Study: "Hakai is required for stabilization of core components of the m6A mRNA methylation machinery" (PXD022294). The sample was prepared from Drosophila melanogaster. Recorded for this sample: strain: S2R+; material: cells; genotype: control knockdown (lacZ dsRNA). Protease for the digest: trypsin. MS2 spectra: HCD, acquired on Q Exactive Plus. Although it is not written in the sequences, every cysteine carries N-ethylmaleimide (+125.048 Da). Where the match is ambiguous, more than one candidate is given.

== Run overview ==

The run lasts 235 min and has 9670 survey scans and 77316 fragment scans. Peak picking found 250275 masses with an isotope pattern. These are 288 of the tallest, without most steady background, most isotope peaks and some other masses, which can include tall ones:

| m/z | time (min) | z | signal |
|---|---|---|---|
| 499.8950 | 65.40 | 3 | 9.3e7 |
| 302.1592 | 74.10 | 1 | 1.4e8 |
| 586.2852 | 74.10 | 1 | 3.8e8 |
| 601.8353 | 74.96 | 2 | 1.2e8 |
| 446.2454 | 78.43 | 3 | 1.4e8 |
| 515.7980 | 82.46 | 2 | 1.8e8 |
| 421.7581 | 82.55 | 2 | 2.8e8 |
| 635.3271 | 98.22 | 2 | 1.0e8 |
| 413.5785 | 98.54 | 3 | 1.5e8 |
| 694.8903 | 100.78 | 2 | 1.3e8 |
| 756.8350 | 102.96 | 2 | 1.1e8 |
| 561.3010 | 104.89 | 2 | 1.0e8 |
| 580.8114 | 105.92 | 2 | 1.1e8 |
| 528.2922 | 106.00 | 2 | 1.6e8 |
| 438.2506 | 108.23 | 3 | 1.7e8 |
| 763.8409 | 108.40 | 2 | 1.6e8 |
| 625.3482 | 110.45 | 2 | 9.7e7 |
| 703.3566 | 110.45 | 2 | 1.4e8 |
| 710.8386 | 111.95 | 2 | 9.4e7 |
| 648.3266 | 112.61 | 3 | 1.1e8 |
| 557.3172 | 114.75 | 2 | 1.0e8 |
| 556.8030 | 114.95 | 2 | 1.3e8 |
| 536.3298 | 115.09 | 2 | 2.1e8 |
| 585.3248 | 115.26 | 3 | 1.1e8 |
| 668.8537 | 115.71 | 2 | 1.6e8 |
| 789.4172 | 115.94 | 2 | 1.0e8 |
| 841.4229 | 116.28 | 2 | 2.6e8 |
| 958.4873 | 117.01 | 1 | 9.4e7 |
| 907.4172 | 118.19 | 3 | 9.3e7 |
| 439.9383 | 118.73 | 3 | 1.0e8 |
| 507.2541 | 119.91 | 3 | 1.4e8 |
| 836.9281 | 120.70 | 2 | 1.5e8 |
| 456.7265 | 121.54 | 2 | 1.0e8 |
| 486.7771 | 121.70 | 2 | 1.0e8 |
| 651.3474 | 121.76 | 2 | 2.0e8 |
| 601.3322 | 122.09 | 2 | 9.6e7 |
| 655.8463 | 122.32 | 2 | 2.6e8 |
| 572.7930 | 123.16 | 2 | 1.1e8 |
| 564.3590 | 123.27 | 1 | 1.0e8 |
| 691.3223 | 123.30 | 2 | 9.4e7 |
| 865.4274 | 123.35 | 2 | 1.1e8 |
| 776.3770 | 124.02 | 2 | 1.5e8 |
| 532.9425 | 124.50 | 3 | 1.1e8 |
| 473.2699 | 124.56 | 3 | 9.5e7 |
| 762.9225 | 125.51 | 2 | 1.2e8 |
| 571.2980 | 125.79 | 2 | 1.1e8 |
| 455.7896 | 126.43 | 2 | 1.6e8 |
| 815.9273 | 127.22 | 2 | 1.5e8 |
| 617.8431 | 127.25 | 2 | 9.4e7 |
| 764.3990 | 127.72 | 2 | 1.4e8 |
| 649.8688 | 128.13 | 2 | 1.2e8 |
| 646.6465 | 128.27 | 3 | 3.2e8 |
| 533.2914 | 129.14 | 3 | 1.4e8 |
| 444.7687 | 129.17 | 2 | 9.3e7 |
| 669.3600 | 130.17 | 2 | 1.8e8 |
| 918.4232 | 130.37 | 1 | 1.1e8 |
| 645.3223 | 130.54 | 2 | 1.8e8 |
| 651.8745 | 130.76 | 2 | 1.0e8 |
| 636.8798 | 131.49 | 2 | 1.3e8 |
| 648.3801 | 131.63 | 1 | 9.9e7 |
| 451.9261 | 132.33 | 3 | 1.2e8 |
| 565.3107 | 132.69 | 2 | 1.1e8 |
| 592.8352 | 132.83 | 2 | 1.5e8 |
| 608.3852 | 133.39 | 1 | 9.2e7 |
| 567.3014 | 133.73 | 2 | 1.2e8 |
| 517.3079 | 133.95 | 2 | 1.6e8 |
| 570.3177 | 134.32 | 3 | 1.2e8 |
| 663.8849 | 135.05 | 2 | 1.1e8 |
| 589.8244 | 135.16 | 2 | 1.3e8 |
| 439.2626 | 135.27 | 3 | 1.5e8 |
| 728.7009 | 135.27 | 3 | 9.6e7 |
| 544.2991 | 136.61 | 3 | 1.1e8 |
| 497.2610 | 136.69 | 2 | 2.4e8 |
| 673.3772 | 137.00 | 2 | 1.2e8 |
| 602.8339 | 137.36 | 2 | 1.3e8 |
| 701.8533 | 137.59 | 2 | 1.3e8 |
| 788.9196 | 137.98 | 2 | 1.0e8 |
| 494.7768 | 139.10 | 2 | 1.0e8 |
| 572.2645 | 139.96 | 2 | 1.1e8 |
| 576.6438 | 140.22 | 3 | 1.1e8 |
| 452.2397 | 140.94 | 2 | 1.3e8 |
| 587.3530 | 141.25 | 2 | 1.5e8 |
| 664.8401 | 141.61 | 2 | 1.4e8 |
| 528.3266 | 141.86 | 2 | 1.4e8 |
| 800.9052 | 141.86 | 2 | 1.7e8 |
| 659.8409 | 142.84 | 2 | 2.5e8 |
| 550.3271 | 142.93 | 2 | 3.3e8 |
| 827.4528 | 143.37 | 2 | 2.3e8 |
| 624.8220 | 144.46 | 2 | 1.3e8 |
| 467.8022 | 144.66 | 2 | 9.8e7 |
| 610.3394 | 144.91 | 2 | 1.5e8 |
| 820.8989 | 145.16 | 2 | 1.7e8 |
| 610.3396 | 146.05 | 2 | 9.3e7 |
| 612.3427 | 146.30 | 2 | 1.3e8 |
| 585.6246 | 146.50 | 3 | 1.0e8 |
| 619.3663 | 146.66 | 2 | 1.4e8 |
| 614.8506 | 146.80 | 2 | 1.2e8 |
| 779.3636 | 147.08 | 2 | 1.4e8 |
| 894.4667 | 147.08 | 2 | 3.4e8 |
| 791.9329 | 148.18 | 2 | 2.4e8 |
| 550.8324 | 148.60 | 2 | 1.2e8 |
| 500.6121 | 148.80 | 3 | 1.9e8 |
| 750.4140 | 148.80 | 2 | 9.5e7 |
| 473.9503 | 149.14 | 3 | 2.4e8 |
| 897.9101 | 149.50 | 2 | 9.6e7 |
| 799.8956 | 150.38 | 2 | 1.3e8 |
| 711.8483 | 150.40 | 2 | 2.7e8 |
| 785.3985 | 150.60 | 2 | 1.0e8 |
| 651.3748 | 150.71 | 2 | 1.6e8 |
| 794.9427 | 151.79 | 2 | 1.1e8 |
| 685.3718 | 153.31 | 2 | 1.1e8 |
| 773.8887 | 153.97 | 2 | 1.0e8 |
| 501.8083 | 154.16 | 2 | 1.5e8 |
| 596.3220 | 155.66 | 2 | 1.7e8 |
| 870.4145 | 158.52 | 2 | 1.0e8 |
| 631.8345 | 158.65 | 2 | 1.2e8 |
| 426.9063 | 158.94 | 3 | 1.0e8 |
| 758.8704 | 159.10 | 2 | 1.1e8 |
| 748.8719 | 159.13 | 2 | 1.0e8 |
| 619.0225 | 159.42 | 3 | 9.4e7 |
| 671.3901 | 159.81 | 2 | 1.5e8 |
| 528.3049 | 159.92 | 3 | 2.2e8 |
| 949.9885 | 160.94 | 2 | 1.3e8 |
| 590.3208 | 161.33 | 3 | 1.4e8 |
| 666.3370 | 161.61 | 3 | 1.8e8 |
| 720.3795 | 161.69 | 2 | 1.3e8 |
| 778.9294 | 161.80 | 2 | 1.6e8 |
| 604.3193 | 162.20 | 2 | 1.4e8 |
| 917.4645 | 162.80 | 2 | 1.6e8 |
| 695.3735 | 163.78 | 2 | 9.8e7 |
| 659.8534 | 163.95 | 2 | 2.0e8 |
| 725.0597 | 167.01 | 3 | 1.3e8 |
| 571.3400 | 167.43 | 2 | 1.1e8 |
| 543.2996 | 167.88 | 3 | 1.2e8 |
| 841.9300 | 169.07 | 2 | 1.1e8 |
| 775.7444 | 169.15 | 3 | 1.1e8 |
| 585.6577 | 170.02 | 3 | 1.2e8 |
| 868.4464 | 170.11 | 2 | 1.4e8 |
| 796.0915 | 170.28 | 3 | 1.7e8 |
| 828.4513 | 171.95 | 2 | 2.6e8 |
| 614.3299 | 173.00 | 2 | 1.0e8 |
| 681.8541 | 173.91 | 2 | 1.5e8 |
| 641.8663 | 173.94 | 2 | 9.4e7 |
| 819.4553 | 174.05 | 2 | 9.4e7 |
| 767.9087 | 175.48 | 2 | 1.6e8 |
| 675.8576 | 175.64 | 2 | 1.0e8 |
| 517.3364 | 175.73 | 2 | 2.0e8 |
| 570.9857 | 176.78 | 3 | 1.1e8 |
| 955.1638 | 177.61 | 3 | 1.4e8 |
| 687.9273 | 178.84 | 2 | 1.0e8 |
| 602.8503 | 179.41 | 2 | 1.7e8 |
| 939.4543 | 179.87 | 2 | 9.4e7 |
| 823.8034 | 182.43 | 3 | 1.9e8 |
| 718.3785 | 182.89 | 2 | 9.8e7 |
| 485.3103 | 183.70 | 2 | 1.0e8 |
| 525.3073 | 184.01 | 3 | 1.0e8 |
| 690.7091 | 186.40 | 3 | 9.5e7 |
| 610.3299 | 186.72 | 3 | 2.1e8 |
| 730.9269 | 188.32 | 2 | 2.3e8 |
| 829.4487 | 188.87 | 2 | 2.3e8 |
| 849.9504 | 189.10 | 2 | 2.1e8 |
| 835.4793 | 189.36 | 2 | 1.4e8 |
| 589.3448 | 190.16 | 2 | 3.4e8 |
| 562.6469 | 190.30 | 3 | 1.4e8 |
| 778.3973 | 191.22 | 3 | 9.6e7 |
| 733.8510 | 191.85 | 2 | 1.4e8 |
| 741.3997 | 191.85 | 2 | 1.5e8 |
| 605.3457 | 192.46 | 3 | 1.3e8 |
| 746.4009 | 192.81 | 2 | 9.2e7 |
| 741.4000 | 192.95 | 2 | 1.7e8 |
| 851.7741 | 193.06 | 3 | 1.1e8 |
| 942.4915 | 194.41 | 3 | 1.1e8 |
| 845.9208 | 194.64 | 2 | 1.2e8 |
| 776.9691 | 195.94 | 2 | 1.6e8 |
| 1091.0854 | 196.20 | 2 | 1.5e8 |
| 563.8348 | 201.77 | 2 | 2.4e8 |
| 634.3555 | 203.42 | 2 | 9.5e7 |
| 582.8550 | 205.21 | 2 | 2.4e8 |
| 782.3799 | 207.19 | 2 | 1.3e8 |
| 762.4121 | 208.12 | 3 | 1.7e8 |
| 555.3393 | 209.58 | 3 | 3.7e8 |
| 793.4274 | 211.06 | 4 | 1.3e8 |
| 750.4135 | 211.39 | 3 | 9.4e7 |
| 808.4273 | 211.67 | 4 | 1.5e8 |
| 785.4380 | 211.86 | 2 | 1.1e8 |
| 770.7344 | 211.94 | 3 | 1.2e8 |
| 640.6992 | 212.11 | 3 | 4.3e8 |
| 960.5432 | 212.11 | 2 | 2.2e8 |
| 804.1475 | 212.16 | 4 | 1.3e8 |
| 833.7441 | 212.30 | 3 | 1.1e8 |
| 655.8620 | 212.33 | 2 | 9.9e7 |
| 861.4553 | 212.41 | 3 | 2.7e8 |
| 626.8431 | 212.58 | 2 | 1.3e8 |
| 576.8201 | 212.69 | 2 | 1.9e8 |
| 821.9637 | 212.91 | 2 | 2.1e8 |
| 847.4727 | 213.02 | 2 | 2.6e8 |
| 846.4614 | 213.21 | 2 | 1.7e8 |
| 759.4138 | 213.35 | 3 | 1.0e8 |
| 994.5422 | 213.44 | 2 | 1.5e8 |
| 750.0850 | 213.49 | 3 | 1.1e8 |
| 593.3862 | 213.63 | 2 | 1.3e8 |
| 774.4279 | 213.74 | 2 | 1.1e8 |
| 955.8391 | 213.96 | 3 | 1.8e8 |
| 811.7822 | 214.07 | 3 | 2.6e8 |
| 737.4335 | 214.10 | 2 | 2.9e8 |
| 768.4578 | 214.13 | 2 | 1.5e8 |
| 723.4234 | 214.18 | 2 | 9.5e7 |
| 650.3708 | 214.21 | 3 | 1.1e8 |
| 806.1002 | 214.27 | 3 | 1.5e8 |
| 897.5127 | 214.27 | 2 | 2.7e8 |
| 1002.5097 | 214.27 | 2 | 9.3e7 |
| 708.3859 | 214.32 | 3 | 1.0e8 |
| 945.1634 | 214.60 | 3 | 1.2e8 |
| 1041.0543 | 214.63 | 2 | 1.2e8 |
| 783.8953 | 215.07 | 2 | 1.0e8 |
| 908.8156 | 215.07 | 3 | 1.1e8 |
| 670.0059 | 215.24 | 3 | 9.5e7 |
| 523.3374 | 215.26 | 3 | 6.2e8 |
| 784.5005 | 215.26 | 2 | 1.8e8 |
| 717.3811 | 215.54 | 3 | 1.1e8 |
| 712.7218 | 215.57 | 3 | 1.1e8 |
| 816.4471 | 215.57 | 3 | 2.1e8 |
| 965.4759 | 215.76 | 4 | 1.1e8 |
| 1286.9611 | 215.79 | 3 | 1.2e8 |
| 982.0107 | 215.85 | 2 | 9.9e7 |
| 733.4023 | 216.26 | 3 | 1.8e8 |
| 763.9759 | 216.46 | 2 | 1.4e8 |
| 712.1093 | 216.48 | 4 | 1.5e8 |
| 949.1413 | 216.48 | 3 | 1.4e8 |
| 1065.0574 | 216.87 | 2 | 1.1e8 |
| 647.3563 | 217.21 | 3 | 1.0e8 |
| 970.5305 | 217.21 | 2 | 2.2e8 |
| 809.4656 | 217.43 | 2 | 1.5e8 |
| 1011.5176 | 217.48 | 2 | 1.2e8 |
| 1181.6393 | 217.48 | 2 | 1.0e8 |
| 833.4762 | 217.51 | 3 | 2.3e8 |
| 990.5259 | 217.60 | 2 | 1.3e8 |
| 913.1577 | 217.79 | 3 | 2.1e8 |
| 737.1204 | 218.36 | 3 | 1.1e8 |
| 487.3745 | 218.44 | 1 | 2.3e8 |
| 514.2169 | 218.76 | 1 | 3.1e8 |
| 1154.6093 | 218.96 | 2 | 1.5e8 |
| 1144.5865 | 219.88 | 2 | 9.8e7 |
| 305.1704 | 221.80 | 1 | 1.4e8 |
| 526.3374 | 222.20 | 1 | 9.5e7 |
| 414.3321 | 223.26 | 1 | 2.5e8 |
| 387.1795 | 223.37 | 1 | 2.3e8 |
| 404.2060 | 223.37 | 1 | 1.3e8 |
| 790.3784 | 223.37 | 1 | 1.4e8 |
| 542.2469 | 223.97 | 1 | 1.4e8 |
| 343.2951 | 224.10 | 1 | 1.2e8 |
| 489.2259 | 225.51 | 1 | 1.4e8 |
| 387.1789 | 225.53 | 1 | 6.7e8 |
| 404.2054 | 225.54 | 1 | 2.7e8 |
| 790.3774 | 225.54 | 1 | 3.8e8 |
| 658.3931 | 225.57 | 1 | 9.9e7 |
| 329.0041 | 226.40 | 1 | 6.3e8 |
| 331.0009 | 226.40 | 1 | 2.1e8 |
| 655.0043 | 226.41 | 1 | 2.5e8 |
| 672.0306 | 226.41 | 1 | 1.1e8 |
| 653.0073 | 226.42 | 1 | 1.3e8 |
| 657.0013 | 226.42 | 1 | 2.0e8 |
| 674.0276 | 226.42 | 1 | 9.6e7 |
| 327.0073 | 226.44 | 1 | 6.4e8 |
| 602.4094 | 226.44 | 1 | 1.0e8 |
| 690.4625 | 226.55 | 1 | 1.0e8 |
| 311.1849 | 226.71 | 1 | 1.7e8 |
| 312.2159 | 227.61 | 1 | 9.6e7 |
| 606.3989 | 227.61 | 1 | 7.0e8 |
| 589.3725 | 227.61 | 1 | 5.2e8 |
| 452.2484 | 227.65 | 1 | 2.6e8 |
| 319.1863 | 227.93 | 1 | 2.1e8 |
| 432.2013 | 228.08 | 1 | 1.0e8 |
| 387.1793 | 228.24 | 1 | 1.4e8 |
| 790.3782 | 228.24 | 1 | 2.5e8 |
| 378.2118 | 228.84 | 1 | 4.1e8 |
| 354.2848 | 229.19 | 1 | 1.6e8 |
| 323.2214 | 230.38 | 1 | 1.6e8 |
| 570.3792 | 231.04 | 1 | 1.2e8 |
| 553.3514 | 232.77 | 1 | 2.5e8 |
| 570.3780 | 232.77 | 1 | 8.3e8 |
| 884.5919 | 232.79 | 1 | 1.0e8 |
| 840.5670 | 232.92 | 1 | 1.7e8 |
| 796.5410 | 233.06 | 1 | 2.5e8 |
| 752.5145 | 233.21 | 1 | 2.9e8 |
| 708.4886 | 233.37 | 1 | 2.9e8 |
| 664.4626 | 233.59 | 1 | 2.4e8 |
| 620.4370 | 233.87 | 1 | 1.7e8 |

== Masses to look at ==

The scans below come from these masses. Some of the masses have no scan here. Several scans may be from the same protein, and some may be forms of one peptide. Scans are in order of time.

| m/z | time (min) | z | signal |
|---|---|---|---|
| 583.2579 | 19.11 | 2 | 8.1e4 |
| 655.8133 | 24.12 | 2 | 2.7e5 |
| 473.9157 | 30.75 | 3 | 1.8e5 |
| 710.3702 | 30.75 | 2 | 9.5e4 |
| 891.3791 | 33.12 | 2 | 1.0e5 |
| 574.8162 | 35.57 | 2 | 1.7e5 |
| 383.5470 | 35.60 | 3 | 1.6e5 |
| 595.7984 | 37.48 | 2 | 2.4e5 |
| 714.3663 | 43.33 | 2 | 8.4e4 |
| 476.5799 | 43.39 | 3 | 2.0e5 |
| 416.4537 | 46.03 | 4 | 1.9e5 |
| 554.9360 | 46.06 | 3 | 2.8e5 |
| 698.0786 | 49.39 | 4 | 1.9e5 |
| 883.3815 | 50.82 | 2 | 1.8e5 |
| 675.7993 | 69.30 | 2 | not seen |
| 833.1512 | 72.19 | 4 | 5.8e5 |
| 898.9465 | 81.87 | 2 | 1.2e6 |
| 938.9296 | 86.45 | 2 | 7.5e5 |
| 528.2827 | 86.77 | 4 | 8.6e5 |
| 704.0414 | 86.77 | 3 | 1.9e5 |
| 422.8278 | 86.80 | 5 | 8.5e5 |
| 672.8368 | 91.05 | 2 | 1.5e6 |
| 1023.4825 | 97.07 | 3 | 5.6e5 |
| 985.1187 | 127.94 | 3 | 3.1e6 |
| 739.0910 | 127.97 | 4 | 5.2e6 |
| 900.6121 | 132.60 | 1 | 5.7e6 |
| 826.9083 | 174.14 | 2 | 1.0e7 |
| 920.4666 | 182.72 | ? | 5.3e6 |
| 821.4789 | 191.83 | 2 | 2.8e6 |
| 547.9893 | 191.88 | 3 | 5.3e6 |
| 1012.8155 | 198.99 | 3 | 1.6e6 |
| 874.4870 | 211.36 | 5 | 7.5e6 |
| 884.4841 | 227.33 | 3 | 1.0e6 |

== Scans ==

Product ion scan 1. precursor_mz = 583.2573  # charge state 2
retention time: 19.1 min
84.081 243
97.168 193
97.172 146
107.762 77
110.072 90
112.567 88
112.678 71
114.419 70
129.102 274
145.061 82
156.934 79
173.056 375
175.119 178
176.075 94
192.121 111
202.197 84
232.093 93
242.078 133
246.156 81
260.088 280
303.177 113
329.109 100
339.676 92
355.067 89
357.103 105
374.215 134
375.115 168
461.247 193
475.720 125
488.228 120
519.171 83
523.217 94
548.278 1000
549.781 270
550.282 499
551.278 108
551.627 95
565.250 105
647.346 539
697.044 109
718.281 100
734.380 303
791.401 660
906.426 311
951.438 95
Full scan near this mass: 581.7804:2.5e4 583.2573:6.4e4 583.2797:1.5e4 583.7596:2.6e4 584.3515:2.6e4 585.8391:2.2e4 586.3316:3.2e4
Peak assignments:
- 145.061: a2
- 173.056: b2
- 175.119: y1
- 232.093: a3
- 242.078: b3-H2O
- 246.156: y2
- 260.088: b3
- 303.177: y3
- 357.103: b4-H2O
- 374.215: y4
- 375.115: b4
- 461.247: y5
- 488.228: y11-H2O 2+
- 519.171: b6
- 548.278: y6
- 647.346: y7
- 734.380: y8
- 791.401: y9
- 906.426: y10
Matches:
  DGSDGSVSSAGAR, 99%

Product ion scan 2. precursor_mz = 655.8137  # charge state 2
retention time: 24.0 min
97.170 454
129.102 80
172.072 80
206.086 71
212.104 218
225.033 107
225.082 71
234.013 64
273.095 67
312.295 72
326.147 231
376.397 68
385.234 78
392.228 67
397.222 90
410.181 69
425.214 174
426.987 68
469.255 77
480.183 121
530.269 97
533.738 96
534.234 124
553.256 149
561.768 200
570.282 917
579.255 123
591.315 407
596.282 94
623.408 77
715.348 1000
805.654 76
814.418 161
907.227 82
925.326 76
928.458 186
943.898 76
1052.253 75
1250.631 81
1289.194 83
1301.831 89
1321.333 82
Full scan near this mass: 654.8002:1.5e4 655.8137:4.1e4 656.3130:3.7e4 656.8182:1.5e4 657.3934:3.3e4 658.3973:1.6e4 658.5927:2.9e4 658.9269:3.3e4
Peak assignments:
- 172.072: b2
- 212.104: internal NP
- 326.147: internal NPN
- 425.214: internal PNNV
- 480.183: b5-NH3
- 530.269: y5
- 561.768: y12-NH3 2+
- 570.282: y12 2+
- 579.255: b6-NH3
- 596.282: b6
- 715.348: y8
- 814.418: y9
- 928.458: y10
Matches:
  GNPNNVGGANSGPR, 90%

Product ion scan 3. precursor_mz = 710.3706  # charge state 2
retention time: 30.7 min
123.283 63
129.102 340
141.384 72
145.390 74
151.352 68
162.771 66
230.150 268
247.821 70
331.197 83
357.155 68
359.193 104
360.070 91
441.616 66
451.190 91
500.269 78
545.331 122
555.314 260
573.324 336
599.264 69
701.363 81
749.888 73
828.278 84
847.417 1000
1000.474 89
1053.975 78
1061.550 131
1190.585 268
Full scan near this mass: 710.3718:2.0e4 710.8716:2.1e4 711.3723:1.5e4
Peak assignments:
- 129.102: y1-H2O
- 230.150: b2
- 331.197: y3
- 359.193: b3
- 545.331: a5
- 555.314: b5-H2O
- 573.324: b5
- 701.363: parent-H2O 2+
- 847.417: y9
- 1061.550: y11
- 1190.585: y12
Matches:
  TKETIPASSSSPSK, 90%

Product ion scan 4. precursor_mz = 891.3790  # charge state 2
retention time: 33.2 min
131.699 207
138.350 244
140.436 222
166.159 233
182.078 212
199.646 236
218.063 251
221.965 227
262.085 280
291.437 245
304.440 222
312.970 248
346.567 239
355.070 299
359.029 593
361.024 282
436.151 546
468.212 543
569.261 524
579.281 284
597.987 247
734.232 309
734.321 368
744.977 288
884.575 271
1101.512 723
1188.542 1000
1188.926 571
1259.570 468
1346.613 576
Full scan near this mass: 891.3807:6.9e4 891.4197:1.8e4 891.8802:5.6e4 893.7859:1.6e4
Peak assignments:
- 436.151: b4
- 468.212: y4
- 569.261: y5
- 1101.512: y11
- 1188.542: y12
- 1259.570: y13
- 1346.613: y14
Matches:
  SSNM[+15.9949]SASSSSSLATSM[+15.9949]SK, 90%

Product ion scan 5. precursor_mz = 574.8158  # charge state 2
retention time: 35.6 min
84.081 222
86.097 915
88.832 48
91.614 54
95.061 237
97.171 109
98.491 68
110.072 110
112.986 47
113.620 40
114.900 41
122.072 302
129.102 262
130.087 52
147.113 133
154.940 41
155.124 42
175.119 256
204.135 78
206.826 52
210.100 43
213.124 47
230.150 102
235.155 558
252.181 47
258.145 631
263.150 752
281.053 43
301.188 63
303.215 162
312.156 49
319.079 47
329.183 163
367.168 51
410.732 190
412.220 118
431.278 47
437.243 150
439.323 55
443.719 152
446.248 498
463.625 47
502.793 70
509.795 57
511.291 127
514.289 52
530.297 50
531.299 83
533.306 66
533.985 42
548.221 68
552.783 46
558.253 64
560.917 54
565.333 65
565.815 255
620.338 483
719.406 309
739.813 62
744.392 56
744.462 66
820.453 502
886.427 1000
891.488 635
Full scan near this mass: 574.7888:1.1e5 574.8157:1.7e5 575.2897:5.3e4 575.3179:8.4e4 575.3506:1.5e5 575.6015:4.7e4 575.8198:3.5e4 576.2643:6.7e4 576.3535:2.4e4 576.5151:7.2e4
Peak assignments:
- 84.081: imm K-NH3
- 86.097: imm L/I
- 175.119: y1
- 230.150: a3
- 258.145: b3
- 301.188: a4
- 303.215: y2
- 329.183: b4
- 410.732: y7 2+
- 412.220: b5-H2O
- 437.243: y8-H2O 2+
- 446.248: y8 2+
- 502.793: y9 2+
- 511.291: b6-H2O
- 531.299: y10 2+
- 533.306: y4
- 565.815: parent-H2O 2+
- 620.338: y5
- 719.406: y6
- 820.453: y7
- 891.488: y8
Matches:
  SGLATVSTEKR, 99%

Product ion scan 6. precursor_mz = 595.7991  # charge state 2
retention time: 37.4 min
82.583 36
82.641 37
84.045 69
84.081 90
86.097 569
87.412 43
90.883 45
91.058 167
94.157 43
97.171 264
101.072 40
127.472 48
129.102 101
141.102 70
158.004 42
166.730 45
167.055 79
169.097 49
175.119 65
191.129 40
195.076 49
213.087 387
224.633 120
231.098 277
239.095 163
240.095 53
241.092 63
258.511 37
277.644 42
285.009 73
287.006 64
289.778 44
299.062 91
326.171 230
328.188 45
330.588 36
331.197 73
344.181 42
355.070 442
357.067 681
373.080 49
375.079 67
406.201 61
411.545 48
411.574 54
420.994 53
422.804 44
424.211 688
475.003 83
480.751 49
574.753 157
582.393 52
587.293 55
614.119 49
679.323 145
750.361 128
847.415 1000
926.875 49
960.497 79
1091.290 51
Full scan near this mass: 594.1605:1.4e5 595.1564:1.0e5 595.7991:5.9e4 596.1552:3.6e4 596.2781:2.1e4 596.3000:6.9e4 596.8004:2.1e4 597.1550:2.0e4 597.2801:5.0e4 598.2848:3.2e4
Compared with scan 3, this peptide measures about 229.14 Da lighter. The peaks in common include scan 3's y3 and y9. Moved by the same mass: scan 3's b5 to 344.181 (b3 here).
Peak assignments:
- 84.045: imm E-H2O
- 84.081: imm K-NH3
- 86.097: imm L/I
- 129.102: y1-H2O
- 141.102: internal PA-CO
- 169.097: internal PA
- 213.087: b2-H2O
- 231.098: b2
- 326.171: b3-H2O
- 331.197: y3
- 344.181: b3
- 424.211: y9 2+
- 480.751: y10 2+
- 679.323: y7
- 750.361: y8
- 847.415: y9
- 960.497: y10
Matches:
  ETIPASSSSPSK, 90%

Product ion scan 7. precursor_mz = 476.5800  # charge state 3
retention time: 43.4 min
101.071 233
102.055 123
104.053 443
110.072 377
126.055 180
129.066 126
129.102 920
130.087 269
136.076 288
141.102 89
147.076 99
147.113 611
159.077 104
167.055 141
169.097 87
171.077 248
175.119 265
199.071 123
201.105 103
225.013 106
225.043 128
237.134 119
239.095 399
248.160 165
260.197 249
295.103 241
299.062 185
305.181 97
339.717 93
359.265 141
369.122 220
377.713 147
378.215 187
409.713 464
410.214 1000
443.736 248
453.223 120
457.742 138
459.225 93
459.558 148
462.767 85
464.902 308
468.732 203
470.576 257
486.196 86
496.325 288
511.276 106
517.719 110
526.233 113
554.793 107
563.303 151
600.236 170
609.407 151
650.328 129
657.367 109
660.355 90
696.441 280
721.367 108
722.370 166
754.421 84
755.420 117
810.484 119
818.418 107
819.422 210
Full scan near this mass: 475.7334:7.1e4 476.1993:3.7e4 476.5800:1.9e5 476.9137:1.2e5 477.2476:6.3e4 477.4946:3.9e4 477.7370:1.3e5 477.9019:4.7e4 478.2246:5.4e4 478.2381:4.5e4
Peak assignments:
- 101.071: a1
- 110.072: imm H
- 129.102: y1-H2O
- 130.087: y1-NH3
- 147.113: y1
- 199.071: b2-NH3
- 260.197: y2
- 339.717: y6-H2O 2+
- 359.265: y3
- 462.767: y8 2+
- 470.576: parent-H2O 3+
- 486.196: b5-H2O
- 496.325: y4
- 511.276: y9-NH3 2+
- 526.233: b10-H2O 2+
- 554.793: y10-NH3 2+
- 563.303: y10 2+
- 600.236: b6-H2O
- 609.407: y5
- 696.441: y6
- 810.484: y7
Matches:
  QSSSNNNSIHVIK, 99%

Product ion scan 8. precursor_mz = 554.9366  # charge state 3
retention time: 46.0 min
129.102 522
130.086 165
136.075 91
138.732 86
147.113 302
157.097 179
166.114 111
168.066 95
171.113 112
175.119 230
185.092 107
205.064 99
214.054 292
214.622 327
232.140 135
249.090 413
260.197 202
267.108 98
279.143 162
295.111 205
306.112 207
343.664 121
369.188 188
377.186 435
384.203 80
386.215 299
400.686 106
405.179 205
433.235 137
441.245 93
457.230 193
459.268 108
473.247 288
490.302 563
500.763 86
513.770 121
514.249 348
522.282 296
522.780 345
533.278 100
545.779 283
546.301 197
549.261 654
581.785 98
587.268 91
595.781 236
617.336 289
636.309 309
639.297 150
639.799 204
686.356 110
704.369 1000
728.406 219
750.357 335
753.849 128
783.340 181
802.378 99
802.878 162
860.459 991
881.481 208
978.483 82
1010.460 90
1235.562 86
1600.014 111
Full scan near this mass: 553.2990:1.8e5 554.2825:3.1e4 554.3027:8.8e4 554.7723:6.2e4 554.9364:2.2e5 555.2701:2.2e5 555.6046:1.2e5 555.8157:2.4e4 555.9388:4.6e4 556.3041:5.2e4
Peak assignments:
- 136.075: imm Y
- 175.119: y1
- 214.622: b3 2+
- 232.140: y2
- 279.143: b4 2+
- 343.664: b5 2+
- 369.188: y4-NH3
- 386.215: y4
- 400.686: b7 2+
- 457.230: b8 2+
- 473.247: y5
- 514.249: b9 2+
- 549.261: parent-NH3 3+
- 587.268: b10-NH3 2+
- 595.781: b10 2+
- 636.309: y6
- 639.297: b11 2+
- 639.799: b11 2+ 13C
- 750.357: y7
- 753.849: y14 2+
- 783.340: b7-NH3
- 1010.460: b9-NH3
- 1235.562: y12
Matches:
  RRDEEGGINYSPGGR, 99%
Further peaks fit a co-eluting peptide: TM[+15.9949]GVSASGGIGR [z=2] - b2 249.090, b3 306.112, b4 405.179, y5 459.268, y6 546.301, y7 617.336, y8 704.369, y10 860.459

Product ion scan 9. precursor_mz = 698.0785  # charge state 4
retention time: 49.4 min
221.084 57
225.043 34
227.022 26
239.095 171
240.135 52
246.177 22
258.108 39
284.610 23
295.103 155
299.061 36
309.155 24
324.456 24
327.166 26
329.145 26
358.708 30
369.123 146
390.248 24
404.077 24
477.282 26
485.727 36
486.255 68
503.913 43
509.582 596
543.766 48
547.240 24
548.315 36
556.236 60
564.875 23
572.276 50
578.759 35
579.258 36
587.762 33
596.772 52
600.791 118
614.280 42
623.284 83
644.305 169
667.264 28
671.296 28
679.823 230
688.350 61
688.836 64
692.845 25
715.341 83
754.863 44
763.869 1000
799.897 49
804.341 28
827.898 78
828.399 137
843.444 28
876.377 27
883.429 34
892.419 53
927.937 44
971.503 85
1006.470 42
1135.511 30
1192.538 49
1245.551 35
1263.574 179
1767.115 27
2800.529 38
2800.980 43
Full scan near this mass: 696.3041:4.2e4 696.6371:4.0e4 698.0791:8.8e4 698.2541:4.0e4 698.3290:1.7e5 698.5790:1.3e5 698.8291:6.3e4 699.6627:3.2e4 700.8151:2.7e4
Peak assignments: none
Matches: unidentified

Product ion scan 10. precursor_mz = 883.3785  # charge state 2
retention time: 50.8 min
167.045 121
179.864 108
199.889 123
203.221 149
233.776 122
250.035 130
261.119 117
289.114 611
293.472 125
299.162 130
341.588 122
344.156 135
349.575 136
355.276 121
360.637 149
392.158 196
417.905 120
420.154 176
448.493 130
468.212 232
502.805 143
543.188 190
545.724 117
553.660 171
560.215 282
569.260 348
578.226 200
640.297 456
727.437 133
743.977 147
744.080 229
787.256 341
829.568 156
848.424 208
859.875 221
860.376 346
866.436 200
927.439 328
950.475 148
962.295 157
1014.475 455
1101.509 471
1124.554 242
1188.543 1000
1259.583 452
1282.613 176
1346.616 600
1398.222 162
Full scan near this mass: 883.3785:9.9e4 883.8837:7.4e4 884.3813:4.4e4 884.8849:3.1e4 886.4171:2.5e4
Relative to scan 4, this peptide measures about 16.00 Da lighter. The peaks in common include that scan's y4, y5, y11, y12, y13 and y14. Moved by the same mass: that scan's b4 to 420.154.
Peak assignments:
- 261.119: a3
- 289.114: b3
- 392.158: a4
- 420.154: b4
- 468.212: y4
- 560.215: b6-H2O
- 569.260: y5
- 578.226: b6
- 640.297: y6
- 927.439: y9
- 950.475: y10-CH4SO
- 1014.475: y10
- 1101.509: y11
- 1188.543: y12
- 1259.583: y13
- 1282.613: y14-CH4SO
- 1346.616: y14
Matches:
  SSNMSASSSSSLATSM[+15.9949]SK, 99%

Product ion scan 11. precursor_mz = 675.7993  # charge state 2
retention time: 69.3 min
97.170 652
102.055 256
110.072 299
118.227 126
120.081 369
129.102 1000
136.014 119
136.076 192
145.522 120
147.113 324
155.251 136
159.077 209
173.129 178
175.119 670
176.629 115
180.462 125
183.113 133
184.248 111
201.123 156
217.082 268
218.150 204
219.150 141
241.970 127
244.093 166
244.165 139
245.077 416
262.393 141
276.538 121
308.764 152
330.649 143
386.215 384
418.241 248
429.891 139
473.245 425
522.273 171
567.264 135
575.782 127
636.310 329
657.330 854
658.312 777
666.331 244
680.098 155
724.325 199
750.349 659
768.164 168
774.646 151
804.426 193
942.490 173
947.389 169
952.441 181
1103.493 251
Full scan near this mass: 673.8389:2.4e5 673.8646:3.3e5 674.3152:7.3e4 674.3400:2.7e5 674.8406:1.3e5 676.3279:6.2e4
Compared with scan 8, the neutral mass is about 312.20 Da lighter. The peaks in common include scan 8's y1, y4, y5, y6 and y7.
Peak assignments:
- 102.055: imm E
- 136.076: imm Y
- 175.119: y1
- 217.082: a2
- 244.093: internal EGG
- 245.077: b2
- 386.215: y4
- 473.245: y5
- 636.310: y6
- 750.349: y7
Matches:
  DEEGGINYSPGGR, 99%

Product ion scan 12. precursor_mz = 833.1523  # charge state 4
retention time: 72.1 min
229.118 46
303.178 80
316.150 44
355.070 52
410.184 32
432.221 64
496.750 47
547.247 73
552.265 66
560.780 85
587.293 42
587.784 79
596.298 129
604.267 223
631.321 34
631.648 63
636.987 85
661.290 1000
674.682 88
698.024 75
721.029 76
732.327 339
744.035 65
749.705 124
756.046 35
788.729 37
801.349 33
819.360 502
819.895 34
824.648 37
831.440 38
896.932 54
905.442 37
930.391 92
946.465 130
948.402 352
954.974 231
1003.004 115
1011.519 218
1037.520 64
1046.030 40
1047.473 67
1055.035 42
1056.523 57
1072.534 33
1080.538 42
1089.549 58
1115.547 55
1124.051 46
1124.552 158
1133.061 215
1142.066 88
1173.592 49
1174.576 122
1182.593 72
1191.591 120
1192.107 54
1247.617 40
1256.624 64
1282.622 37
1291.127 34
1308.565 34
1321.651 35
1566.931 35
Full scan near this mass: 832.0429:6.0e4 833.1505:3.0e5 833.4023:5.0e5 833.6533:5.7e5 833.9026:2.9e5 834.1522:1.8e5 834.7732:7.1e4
Peak assignments:
- 229.118: internal VE
- 303.178: y2
- 316.150: internal SVE
- 410.184: y8 2+
- 432.221: y3
- 496.750: b8 2+
- 547.247: y4
- 552.265: b9-NH3 2+
- 560.780: b9 2+
- 587.293: b10-H2O 2+
- 587.784: b10-NH3 2+
- 596.298: b10 2+
- 604.267: y5
- 636.987: b16 3+
- 661.290: y6
- 674.682: b17 3+
- 732.327: y7
- 801.349: y8-H2O
- 819.360: y8
- 896.932: b15-NH3 2+
- 905.442: b15 2+
- 930.391: y9-H2O
- 946.465: b16-NH3 2+
- 948.402: y9
- 954.974: b16 2+
- 1003.004: b17-NH3 2+
- 1011.519: b17 2+
- 1046.030: b18-H2O 2+
- 1047.473: y10
- 1055.035: b18 2+
- 1089.549: b19-H2O 2+
- 1133.061: b20-H2O 2+
- 1142.066: b20 2+
- 1182.593: b21-H2O 2+
- 1191.591: b10
- 1247.617: b22-NH3 2+
- 1291.127: b23-NH3 2+
- 1308.565: y13
Matches:
  QTLHQQQQQAPQQHQVLSSSVESAGGDEQR, 99%

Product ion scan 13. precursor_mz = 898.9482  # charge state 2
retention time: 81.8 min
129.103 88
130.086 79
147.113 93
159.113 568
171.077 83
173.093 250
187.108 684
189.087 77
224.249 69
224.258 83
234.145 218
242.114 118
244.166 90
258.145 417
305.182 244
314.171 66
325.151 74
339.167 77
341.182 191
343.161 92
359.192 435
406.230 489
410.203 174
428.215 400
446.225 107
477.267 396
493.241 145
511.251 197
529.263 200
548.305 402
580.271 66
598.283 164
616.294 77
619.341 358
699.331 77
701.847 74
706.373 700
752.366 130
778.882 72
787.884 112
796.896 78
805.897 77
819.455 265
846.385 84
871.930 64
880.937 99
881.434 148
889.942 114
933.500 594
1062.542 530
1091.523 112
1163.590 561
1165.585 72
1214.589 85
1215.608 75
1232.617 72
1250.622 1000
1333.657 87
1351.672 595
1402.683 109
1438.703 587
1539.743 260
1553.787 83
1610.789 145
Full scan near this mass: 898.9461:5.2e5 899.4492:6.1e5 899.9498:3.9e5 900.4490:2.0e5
Peak assignments:
- 129.103: y1-H2O
- 130.086: y1-NH3
- 147.113: y1
- 159.113: a2
- 171.077: internal TS-H2O
- 173.093: internal AT
- 187.108: b2
- 189.087: internal TS
- 234.145: y2
- 258.145: b3
- 305.182: y3
- 341.182: b4-H2O
- 359.192: b4
- 406.230: y4
- 428.215: b5-H2O
- 446.225: b5
- 477.267: y5
- 529.263: b6-H2O
- 548.305: y6
- 616.294: b7-H2O
- 619.341: y7
- 706.373: y8
- 796.896: y17-H2O 2+
- 805.897: y17 2+
- 819.455: y9
- 846.385: b9-H2O
- 889.942: parent-H2O 2+
- 933.500: y10
- 1062.542: y11
- 1091.523: b11
- 1163.590: y12
- 1232.617: y13-H2O
- 1250.622: y13
- 1333.657: y14-H2O
- 1351.672: y14
- 1438.703: y15
- 1539.743: y16
- 1610.789: y17
Matches:
  SVATSTSTENLSAAATASK, 99%

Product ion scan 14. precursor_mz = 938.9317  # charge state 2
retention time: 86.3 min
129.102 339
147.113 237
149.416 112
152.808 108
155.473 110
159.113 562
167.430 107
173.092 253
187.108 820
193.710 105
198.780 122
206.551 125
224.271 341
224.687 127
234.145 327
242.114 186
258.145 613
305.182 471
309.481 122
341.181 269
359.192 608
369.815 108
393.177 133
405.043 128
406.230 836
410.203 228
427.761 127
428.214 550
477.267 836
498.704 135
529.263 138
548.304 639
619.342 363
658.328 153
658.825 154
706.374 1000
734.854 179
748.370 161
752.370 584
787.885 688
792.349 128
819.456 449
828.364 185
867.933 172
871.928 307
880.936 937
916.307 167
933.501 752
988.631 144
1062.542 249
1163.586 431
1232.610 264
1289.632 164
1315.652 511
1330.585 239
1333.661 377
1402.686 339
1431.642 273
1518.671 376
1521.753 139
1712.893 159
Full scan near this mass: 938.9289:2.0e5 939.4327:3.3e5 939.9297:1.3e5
Compared with scan 13, the neutral mass is about 79.97 Da heavier. The peaks in common include scan 13's y5, y6, y7, y8, y9, y10, y11 and y12. Moved by the same mass: that scan's y13 to 1330.585, y14 to 1431.642, y15 to 1518.671.
Peak assignments:
- 129.102: y1-H2O
- 147.113: y1
- 159.113: a2
- 173.092: internal AT
- 187.108: b2
- 234.145: y2
- 258.145: b3
- 305.182: y3
- 341.181: b4-H2O
- 359.192: b4
- 406.230: y4
- 428.214: b5-H2O
- 477.267: y5
- 529.263: b6-H2O
- 548.304: y6
- 619.342: y7
- 706.374: y8
- 819.456: y9
- 933.501: y10
- 1062.542: y11
- 1163.586: y12
- 1232.610: y13-H3PO4
- 1330.585: y13
- 1333.661: y14-H3PO4
- 1431.642: y14
- 1518.671: y15
- 1521.753: y16-H3PO4
Matches:
  SVATSTS[+79.9663]TENLSAAATASK, 99%

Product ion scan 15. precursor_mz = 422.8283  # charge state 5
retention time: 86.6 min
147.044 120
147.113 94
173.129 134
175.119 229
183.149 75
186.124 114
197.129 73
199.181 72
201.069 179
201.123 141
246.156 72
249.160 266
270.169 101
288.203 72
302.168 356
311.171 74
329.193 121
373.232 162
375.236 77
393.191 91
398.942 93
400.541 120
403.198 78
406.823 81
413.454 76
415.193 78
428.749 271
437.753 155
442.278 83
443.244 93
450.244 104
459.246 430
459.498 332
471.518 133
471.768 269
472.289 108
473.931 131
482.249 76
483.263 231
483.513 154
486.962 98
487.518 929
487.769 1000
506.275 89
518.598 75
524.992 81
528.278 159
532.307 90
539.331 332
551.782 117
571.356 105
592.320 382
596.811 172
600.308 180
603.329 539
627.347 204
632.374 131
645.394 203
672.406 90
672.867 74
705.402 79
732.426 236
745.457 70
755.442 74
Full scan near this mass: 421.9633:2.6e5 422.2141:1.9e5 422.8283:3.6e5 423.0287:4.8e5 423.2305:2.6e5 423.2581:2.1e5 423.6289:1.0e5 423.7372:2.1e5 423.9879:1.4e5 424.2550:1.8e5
Peak assignments:
- 175.119: y1
- 246.156: y2
- 249.160: a2
- 270.169: y5-CH4SO 2+
- 302.168: y5 2+
- 329.193: y3-CH4SO
- 393.191: y3
- 442.278: y4-CH4SO
- 450.244: y8-NH3 2+
- 473.931: y12 3+
- 506.275: y4
- 539.331: y5-CH4SO
- 596.811: y10 2+
- 603.329: y5
Matches:
  YLREEVKEFQGKPIM[+15.9949]AR, 90%

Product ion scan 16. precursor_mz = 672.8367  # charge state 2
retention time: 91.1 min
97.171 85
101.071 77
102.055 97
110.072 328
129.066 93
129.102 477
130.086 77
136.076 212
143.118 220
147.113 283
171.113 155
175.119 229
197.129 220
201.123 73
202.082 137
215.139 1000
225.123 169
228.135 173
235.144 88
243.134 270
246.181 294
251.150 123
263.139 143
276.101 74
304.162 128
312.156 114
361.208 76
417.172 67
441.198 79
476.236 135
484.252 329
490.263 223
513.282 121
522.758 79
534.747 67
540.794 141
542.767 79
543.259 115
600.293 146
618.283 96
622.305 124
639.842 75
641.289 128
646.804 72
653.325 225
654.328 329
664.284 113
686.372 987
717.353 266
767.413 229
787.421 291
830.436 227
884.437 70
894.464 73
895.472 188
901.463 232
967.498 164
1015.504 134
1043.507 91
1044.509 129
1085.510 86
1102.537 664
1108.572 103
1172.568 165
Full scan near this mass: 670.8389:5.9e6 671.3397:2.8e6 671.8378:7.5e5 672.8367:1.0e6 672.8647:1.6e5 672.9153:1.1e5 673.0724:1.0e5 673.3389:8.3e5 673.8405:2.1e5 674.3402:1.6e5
Peak assignments:
- 102.055: a1
- 129.102: y1-H2O
- 130.086: y1-NH3
- 147.113: y1
- 201.123: internal IS
- 202.082: internal SN
- 215.139: a2
- 225.123: b2-H2O
- 243.134: b2
- 246.181: y2
- 312.156: b3-H2O
- 361.208: y3
- 417.172: internal SNNT
- 441.198: internal PLDD
- 476.236: y4
- 542.767: y10-H2O 2+
- 543.259: y10-NH3 2+
- 641.289: b6-H2O
- 686.372: y6
- 787.421: y7
- 884.437: y8-NH3
- 901.463: y8
- 1015.504: y9
- 1085.510: y10-NH3
- 1102.537: y10
Matches:
  EISNNTPLDDVK, 99%

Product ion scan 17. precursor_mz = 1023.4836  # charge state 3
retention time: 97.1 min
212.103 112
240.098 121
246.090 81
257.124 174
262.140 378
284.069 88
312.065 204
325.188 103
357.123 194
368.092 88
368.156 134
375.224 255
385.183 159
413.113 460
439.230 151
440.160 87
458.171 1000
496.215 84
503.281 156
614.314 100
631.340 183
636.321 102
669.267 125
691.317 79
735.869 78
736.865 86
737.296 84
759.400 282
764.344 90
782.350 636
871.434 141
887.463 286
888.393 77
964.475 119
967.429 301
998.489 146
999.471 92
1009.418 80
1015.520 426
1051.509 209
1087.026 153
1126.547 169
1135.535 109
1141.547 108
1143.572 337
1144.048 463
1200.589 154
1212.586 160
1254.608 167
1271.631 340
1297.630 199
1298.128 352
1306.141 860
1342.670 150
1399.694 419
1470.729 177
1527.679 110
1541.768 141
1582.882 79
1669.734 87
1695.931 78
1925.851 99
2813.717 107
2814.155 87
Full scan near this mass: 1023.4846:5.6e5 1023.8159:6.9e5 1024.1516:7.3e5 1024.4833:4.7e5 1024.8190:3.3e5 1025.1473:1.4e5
Peak assignments:
- 212.103: internal PN
- 257.124: internal QQ
- 262.140: y2
- 325.188: internal PNI
- 357.123: b2
- 375.224: y3
- 385.183: internal QQQ
- 439.230: internal PNIN
- 440.160: b3-H2O
- 458.171: b3
- 503.281: y4
- 614.314: y5-NH3
- 631.340: y5
- 636.321: y10 2+
- 669.267: b5
- 735.869: y13 2+
- 759.400: y6
- 764.344: b13 2+
- 782.350: b6
- 887.463: y7
- 964.475: y17 2+
- 967.429: b8
- 998.489: y8-NH3
- 999.471: y18-NH3 2+
- 1015.520: y8
- 1051.509: y19 2+
- 1087.026: y20 2+
- 1126.547: y9-NH3
- 1135.535: y21-NH3 2+
- 1143.572: y9
- 1144.048: y21 2+
- 1200.589: y22 2+
- 1254.608: y10-NH3
- 1271.631: y10
- 1297.630: y24-NH3 2+
- 1298.128: y24-NH3 2+ 13C
- 1306.141: y24 2+
- 1342.670: y11
- 1399.694: y12
- 1470.729: y13
- 1527.679: b13
- 1541.768: y14
- 1669.734: b15
- 1925.851: b18
Matches:
  CQTPNINASSKEEAAGAQQQQQQQLDK, 99%

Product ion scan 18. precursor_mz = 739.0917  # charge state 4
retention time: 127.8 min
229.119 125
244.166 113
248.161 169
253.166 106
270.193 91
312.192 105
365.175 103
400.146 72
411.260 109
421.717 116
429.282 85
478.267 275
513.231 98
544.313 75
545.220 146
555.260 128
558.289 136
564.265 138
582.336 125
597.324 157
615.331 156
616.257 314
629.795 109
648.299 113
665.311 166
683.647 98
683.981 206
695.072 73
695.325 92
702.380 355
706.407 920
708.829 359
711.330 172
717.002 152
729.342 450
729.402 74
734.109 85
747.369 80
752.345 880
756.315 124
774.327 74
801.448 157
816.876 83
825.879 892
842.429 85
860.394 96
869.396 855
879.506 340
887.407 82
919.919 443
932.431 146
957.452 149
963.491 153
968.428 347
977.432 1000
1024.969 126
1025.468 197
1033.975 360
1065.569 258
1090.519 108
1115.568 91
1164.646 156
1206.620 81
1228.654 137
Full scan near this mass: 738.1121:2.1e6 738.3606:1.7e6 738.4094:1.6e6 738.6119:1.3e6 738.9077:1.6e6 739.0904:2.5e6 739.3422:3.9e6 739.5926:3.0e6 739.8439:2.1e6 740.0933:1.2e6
Peak assignments:
- 229.119: internal LD
- 478.267: y4
- 513.231: b6-H2O
- 545.220: internal PTSSGD
- 615.331: y5
- 629.795: y11 2+
- 665.311: y12 2+
- 708.829: y13 2+
- 752.345: y14 2+
- 756.315: b9-H2O
- 774.327: b9
- 816.876: y15-H2O 2+
- 825.879: y15 2+
- 860.394: y16-H2O 2+
- 869.396: y16 2+
- 887.407: b10
- 919.919: y17 2+
- 932.431: y27 3+
- 968.428: y18-H2O 2+
- 977.432: y18 2+
- 1024.969: y19-H2O 2+
- 1025.468: y19-NH3 2+
- 1033.975: y19 2+
- 1090.519: y20 2+
Matches:
  GTPTSSGDALLDTSFSSAGDAERDHPAYK, 90%

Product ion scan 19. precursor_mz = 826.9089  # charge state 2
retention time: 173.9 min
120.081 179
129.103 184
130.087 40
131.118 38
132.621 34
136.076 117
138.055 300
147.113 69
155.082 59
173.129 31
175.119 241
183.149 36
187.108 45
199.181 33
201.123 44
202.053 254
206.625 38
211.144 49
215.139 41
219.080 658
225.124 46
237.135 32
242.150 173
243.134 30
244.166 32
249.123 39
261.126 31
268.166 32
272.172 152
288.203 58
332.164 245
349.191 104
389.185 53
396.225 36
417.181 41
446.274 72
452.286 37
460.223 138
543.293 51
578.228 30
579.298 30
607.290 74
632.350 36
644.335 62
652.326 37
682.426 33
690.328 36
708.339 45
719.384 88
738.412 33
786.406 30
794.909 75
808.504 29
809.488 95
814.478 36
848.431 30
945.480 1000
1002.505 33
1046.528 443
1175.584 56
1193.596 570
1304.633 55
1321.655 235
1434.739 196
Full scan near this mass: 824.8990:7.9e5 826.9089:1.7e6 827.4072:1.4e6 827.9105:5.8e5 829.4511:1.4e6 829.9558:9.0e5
Peak assignments:
- 120.081: imm F
- 155.082: b2-CH4SO
- 175.119: y1
- 219.080: b2
- 242.150: internal LQ
- 249.123: internal FT
- 261.126: internal M[+15.9949]L
- 268.166: b3-CH4SO
- 288.203: y2
- 332.164: b3
- 389.185: internal M[+15.9949]LQ
- 396.225: b4-CH4SO
- 446.274: y4
- 460.223: b4
- 543.293: b5-CH4SO
- 579.298: a5
- 607.290: b5
- 632.350: y5
- 652.326: y11-H2O 2+
- 690.328: b6-H2O
- 708.339: b6
- 719.384: y6
- 794.909: parent-CH4SO 2+
- 848.431: y7
- 945.480: y8
- 1046.528: y9
- 1175.584: y10-H2O
- 1193.596: y10
- 1304.633: y11-NH3
- 1321.655: y11
- 1434.739: y12
Matches:
  AM[+15.9949]LQFTPESWSAIR, 99%

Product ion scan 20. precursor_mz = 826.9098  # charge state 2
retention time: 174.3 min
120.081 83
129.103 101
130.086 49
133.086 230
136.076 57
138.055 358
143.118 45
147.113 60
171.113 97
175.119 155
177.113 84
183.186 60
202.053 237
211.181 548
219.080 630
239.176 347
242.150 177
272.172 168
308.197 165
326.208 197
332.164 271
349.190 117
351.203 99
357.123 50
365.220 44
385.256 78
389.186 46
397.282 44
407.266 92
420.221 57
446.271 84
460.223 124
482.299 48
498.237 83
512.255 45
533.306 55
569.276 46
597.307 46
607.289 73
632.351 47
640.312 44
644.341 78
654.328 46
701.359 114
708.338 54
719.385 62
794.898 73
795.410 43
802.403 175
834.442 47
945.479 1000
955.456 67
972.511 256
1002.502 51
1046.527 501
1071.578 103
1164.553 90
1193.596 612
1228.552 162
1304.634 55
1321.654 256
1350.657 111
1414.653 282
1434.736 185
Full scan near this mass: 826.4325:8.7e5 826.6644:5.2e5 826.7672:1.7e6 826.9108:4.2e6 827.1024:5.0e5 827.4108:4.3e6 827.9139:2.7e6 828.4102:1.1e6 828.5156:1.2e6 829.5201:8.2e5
The same precursor as scan 19 and at about the same time. The peaks in common include that scan's y4, y5, y6, y8, y9, y10, y11 and y12.
Peak assignments:
- 120.081: imm F
- 175.119: y1
- 219.080: b2
- 242.150: internal LQ
- 332.164: b3
- 389.186: internal M[+15.9949]LQ
- 446.271: y4
- 460.223: b4
- 597.307: y10 2+
- 607.289: b5
- 632.351: y5
- 644.341: b6-CH4SO
- 708.338: b6
- 719.385: y6
- 945.479: y8
- 1046.527: y9
- 1193.596: y10
- 1304.634: y11-NH3
- 1321.654: y11
- 1434.736: y12
Matches:
  AM[+15.9949]LQFTPESWSAIR, 99%

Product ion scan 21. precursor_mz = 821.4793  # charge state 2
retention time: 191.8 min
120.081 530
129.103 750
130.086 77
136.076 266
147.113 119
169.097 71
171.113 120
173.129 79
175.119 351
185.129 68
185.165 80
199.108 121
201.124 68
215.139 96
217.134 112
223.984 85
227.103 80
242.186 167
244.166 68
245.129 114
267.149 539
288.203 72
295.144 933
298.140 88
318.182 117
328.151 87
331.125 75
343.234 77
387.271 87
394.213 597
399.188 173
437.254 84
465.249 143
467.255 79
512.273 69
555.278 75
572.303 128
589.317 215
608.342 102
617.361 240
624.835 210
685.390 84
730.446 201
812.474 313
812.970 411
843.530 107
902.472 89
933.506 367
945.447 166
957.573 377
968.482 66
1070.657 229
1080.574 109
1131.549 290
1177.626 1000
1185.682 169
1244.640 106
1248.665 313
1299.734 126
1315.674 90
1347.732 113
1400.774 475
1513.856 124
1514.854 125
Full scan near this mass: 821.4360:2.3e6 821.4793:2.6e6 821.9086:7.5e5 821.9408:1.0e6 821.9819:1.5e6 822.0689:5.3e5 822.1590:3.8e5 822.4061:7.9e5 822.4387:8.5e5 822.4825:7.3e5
Peak assignments:
- 175.119: y1
- 242.186: b2
- 288.203: y2
- 331.125: internal TND
- 343.234: b3
- 387.271: y3
- 555.278: b5-NH3
- 572.303: b5
- 617.361: y5
- 685.390: b6
- 730.446: y6
- 812.474: parent-H2O 2+
- 812.970: parent-NH3 2+
- 843.530: y7
- 957.573: y8
- 1070.657: y9
- 1185.682: y10
- 1299.734: y11
- 1400.774: y12
- 1513.856: y13
- 1514.854: y13 13C
Matches:
  KLTNDINLITEVLR, 99%

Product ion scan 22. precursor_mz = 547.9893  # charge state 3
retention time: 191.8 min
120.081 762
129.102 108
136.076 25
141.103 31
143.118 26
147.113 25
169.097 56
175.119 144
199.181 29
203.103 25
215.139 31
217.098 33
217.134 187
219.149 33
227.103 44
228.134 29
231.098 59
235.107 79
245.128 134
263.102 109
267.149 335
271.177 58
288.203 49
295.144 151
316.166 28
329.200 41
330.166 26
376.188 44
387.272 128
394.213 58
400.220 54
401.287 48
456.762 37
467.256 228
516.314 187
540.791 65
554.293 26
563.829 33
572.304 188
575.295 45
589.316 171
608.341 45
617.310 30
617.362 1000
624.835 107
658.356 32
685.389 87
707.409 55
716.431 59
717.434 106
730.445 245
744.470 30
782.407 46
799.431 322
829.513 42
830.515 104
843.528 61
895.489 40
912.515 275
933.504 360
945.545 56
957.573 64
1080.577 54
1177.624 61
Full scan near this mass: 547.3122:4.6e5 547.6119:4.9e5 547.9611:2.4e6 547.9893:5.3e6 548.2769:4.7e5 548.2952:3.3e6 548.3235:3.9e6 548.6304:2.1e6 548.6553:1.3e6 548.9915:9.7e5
Same neutral mass as scan 21, in a different charge state and at about the same time. The peaks in common include scan 21's b6, y1, y2, y3, y5, y6, y7 and y8.
Peak assignments:
- 175.119: y1
- 203.103: internal TE-CO
- 215.139: internal LT
- 228.134: internal IN
- 231.098: internal TE
- 271.177: y2-NH3
- 288.203: y2
- 330.166: internal TEV
- 387.272: y3
- 400.220: b7 2+
- 456.762: b8 2+
- 516.314: y4
- 554.293: b5-H2O
- 563.829: b10 2+
- 572.304: b5
- 617.362: y5
- 685.389: b6
- 730.445: y6
- 782.407: b7-NH3
- 799.431: b7
- 843.528: y7
- 895.489: b8-NH3
- 912.515: b8
- 957.573: y8
Matches:
  KLTNDINLITEVLR, 99%

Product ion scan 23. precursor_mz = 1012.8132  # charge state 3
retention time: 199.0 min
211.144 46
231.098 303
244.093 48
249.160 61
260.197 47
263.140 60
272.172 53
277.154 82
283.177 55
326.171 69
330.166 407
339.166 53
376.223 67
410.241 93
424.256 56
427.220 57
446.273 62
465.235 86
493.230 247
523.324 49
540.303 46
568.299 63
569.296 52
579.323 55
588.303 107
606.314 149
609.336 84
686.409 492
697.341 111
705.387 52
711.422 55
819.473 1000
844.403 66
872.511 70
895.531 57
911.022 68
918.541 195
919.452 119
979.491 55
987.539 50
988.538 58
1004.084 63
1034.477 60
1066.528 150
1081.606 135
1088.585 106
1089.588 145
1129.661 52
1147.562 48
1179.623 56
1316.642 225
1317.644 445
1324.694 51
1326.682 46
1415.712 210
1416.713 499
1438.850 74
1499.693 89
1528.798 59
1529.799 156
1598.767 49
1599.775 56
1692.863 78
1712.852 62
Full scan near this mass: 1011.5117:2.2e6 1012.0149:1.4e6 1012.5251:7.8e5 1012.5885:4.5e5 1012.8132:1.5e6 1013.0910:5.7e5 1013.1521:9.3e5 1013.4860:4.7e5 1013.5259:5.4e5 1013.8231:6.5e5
Peak assignments:
- 244.093: b2
- 339.166: b3-H2O
- 410.241: y7 2+
- 446.273: y4
- 493.230: internal DTYL
- 609.336: y5
- 705.387: y6-NH3
- 819.473: y7
- 918.541: y8
- 1034.477: b9
- 1081.606: y9
- 1147.562: b10
- 1324.694: y11
Matches:
  ENLANDTYLLSQM[+15.9949]DSDQYVPIYTVAR as its M+1 isotope, 85%

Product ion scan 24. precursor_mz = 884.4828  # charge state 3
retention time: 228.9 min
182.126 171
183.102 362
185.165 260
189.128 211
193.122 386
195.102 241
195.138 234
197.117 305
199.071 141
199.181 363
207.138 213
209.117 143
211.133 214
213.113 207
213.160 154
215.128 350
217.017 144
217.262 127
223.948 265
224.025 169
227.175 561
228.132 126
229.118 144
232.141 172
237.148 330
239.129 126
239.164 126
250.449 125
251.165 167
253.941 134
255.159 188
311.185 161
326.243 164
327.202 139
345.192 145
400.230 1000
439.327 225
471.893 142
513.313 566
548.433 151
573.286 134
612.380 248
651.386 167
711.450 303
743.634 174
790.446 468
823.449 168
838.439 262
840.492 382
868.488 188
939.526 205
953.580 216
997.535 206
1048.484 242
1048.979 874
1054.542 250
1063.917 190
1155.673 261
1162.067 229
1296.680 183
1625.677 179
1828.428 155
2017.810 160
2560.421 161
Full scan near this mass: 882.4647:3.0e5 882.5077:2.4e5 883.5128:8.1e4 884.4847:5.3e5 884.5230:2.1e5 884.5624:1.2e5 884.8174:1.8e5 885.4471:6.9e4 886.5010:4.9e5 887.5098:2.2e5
Peak assignments: none
Matches: no reliable match

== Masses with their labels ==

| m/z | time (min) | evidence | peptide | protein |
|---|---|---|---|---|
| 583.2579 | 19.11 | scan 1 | DGSDGSVSSAGAR | Pss |
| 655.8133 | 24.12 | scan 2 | GNPNNVGGANSGPR | Larp4B |
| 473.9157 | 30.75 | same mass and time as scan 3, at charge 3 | TKETIPASSSSPSK | Pss |
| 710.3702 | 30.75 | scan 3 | TKETIPASSSSPSK | Pss |
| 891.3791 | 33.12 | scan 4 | SSNM[+15.9949]SASSSSSLATSM[+15.9949]SK | Larp4B |
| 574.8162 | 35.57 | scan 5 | SGLATVSTEKR | Larp4B |
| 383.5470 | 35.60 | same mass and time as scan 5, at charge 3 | SGLATVSTEKR | Larp4B |
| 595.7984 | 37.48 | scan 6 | ETIPASSSSPSK | Pss |
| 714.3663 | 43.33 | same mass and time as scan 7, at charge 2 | QSSSNNNSIHVIK | Larp4B |
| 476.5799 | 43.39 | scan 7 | QSSSNNNSIHVIK | Larp4B |
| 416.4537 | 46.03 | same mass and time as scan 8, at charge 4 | RRDEEGGINYSPGGR | Larp4B |
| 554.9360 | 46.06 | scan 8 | RRDEEGGINYSPGGR | Larp4B |
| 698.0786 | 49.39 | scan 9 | no label | - |
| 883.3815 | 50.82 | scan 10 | SSNMSASSSSSLATSM[+15.9949]SK | Larp4B |
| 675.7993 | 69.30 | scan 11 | DEEGGINYSPGGR | Larp4B |
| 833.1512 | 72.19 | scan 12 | QTLHQQQQQAPQQHQVLSSSVESAGGDEQR | Larp4B |
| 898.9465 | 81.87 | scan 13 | SVATSTSTENLSAAATASK | Larp4B |
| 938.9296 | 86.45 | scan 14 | SVATSTS[+79.9663]TENLSAAATASK | Larp4B |
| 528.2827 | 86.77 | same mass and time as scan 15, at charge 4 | YLREEVKEFQGKPIM[+15.9949]AR | Larp4B |
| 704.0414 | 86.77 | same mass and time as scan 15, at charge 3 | YLREEVKEFQGKPIM[+15.9949]AR | Larp4B |
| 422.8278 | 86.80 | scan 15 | YLREEVKEFQGKPIM[+15.9949]AR | Larp4B |
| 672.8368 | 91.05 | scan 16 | EISNNTPLDDVK | Larp4B |
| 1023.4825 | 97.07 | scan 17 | CQTPNINASSKEEAAGAQQQQQQQLDK | Larp4B |
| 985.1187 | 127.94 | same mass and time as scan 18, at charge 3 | GTPTSSGDALLDTSFSSAGDAERDHPAYK | Pss |
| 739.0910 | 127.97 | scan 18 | GTPTSSGDALLDTSFSSAGDAERDHPAYK | Pss |
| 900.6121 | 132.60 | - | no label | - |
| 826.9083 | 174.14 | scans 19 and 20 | AM[+15.9949]LQFTPESWSAIR | Pss |
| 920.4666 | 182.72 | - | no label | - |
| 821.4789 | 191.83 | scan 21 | KLTNDINLITEVLR | Larp4B |
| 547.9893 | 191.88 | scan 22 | KLTNDINLITEVLR | Larp4B |
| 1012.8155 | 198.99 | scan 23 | ENLANDTYLLSQM[+15.9949]DSDQYVPIYTVAR as its M+1 isotope | Larp4B |
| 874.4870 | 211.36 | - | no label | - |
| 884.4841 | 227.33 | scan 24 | no label | - |

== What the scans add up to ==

- Scans 1, 3, 6, 18, 19 and 20: 5 peptides of Phosphatidylserine synthase (Pss, Q9VPD3). These scans cover residues 9-37, 52-64, 316-329 and 473-486 of its 498 residues.
- Scans 2, 4, 5, 7, 8, 10, 11, 12, 13, 14, 15, 16, 17, 21, 22 and 23: 13 peptides of La-related protein Larp4B (Larp4B, Q9I7T7). These scans cover residues 283-308, 314-327, 354-365, 403-419, 571-584, 810-827, 840-854, 1101-1130, 1231-1270, 1364-1382 and 1437-1447 of its 1531 residues.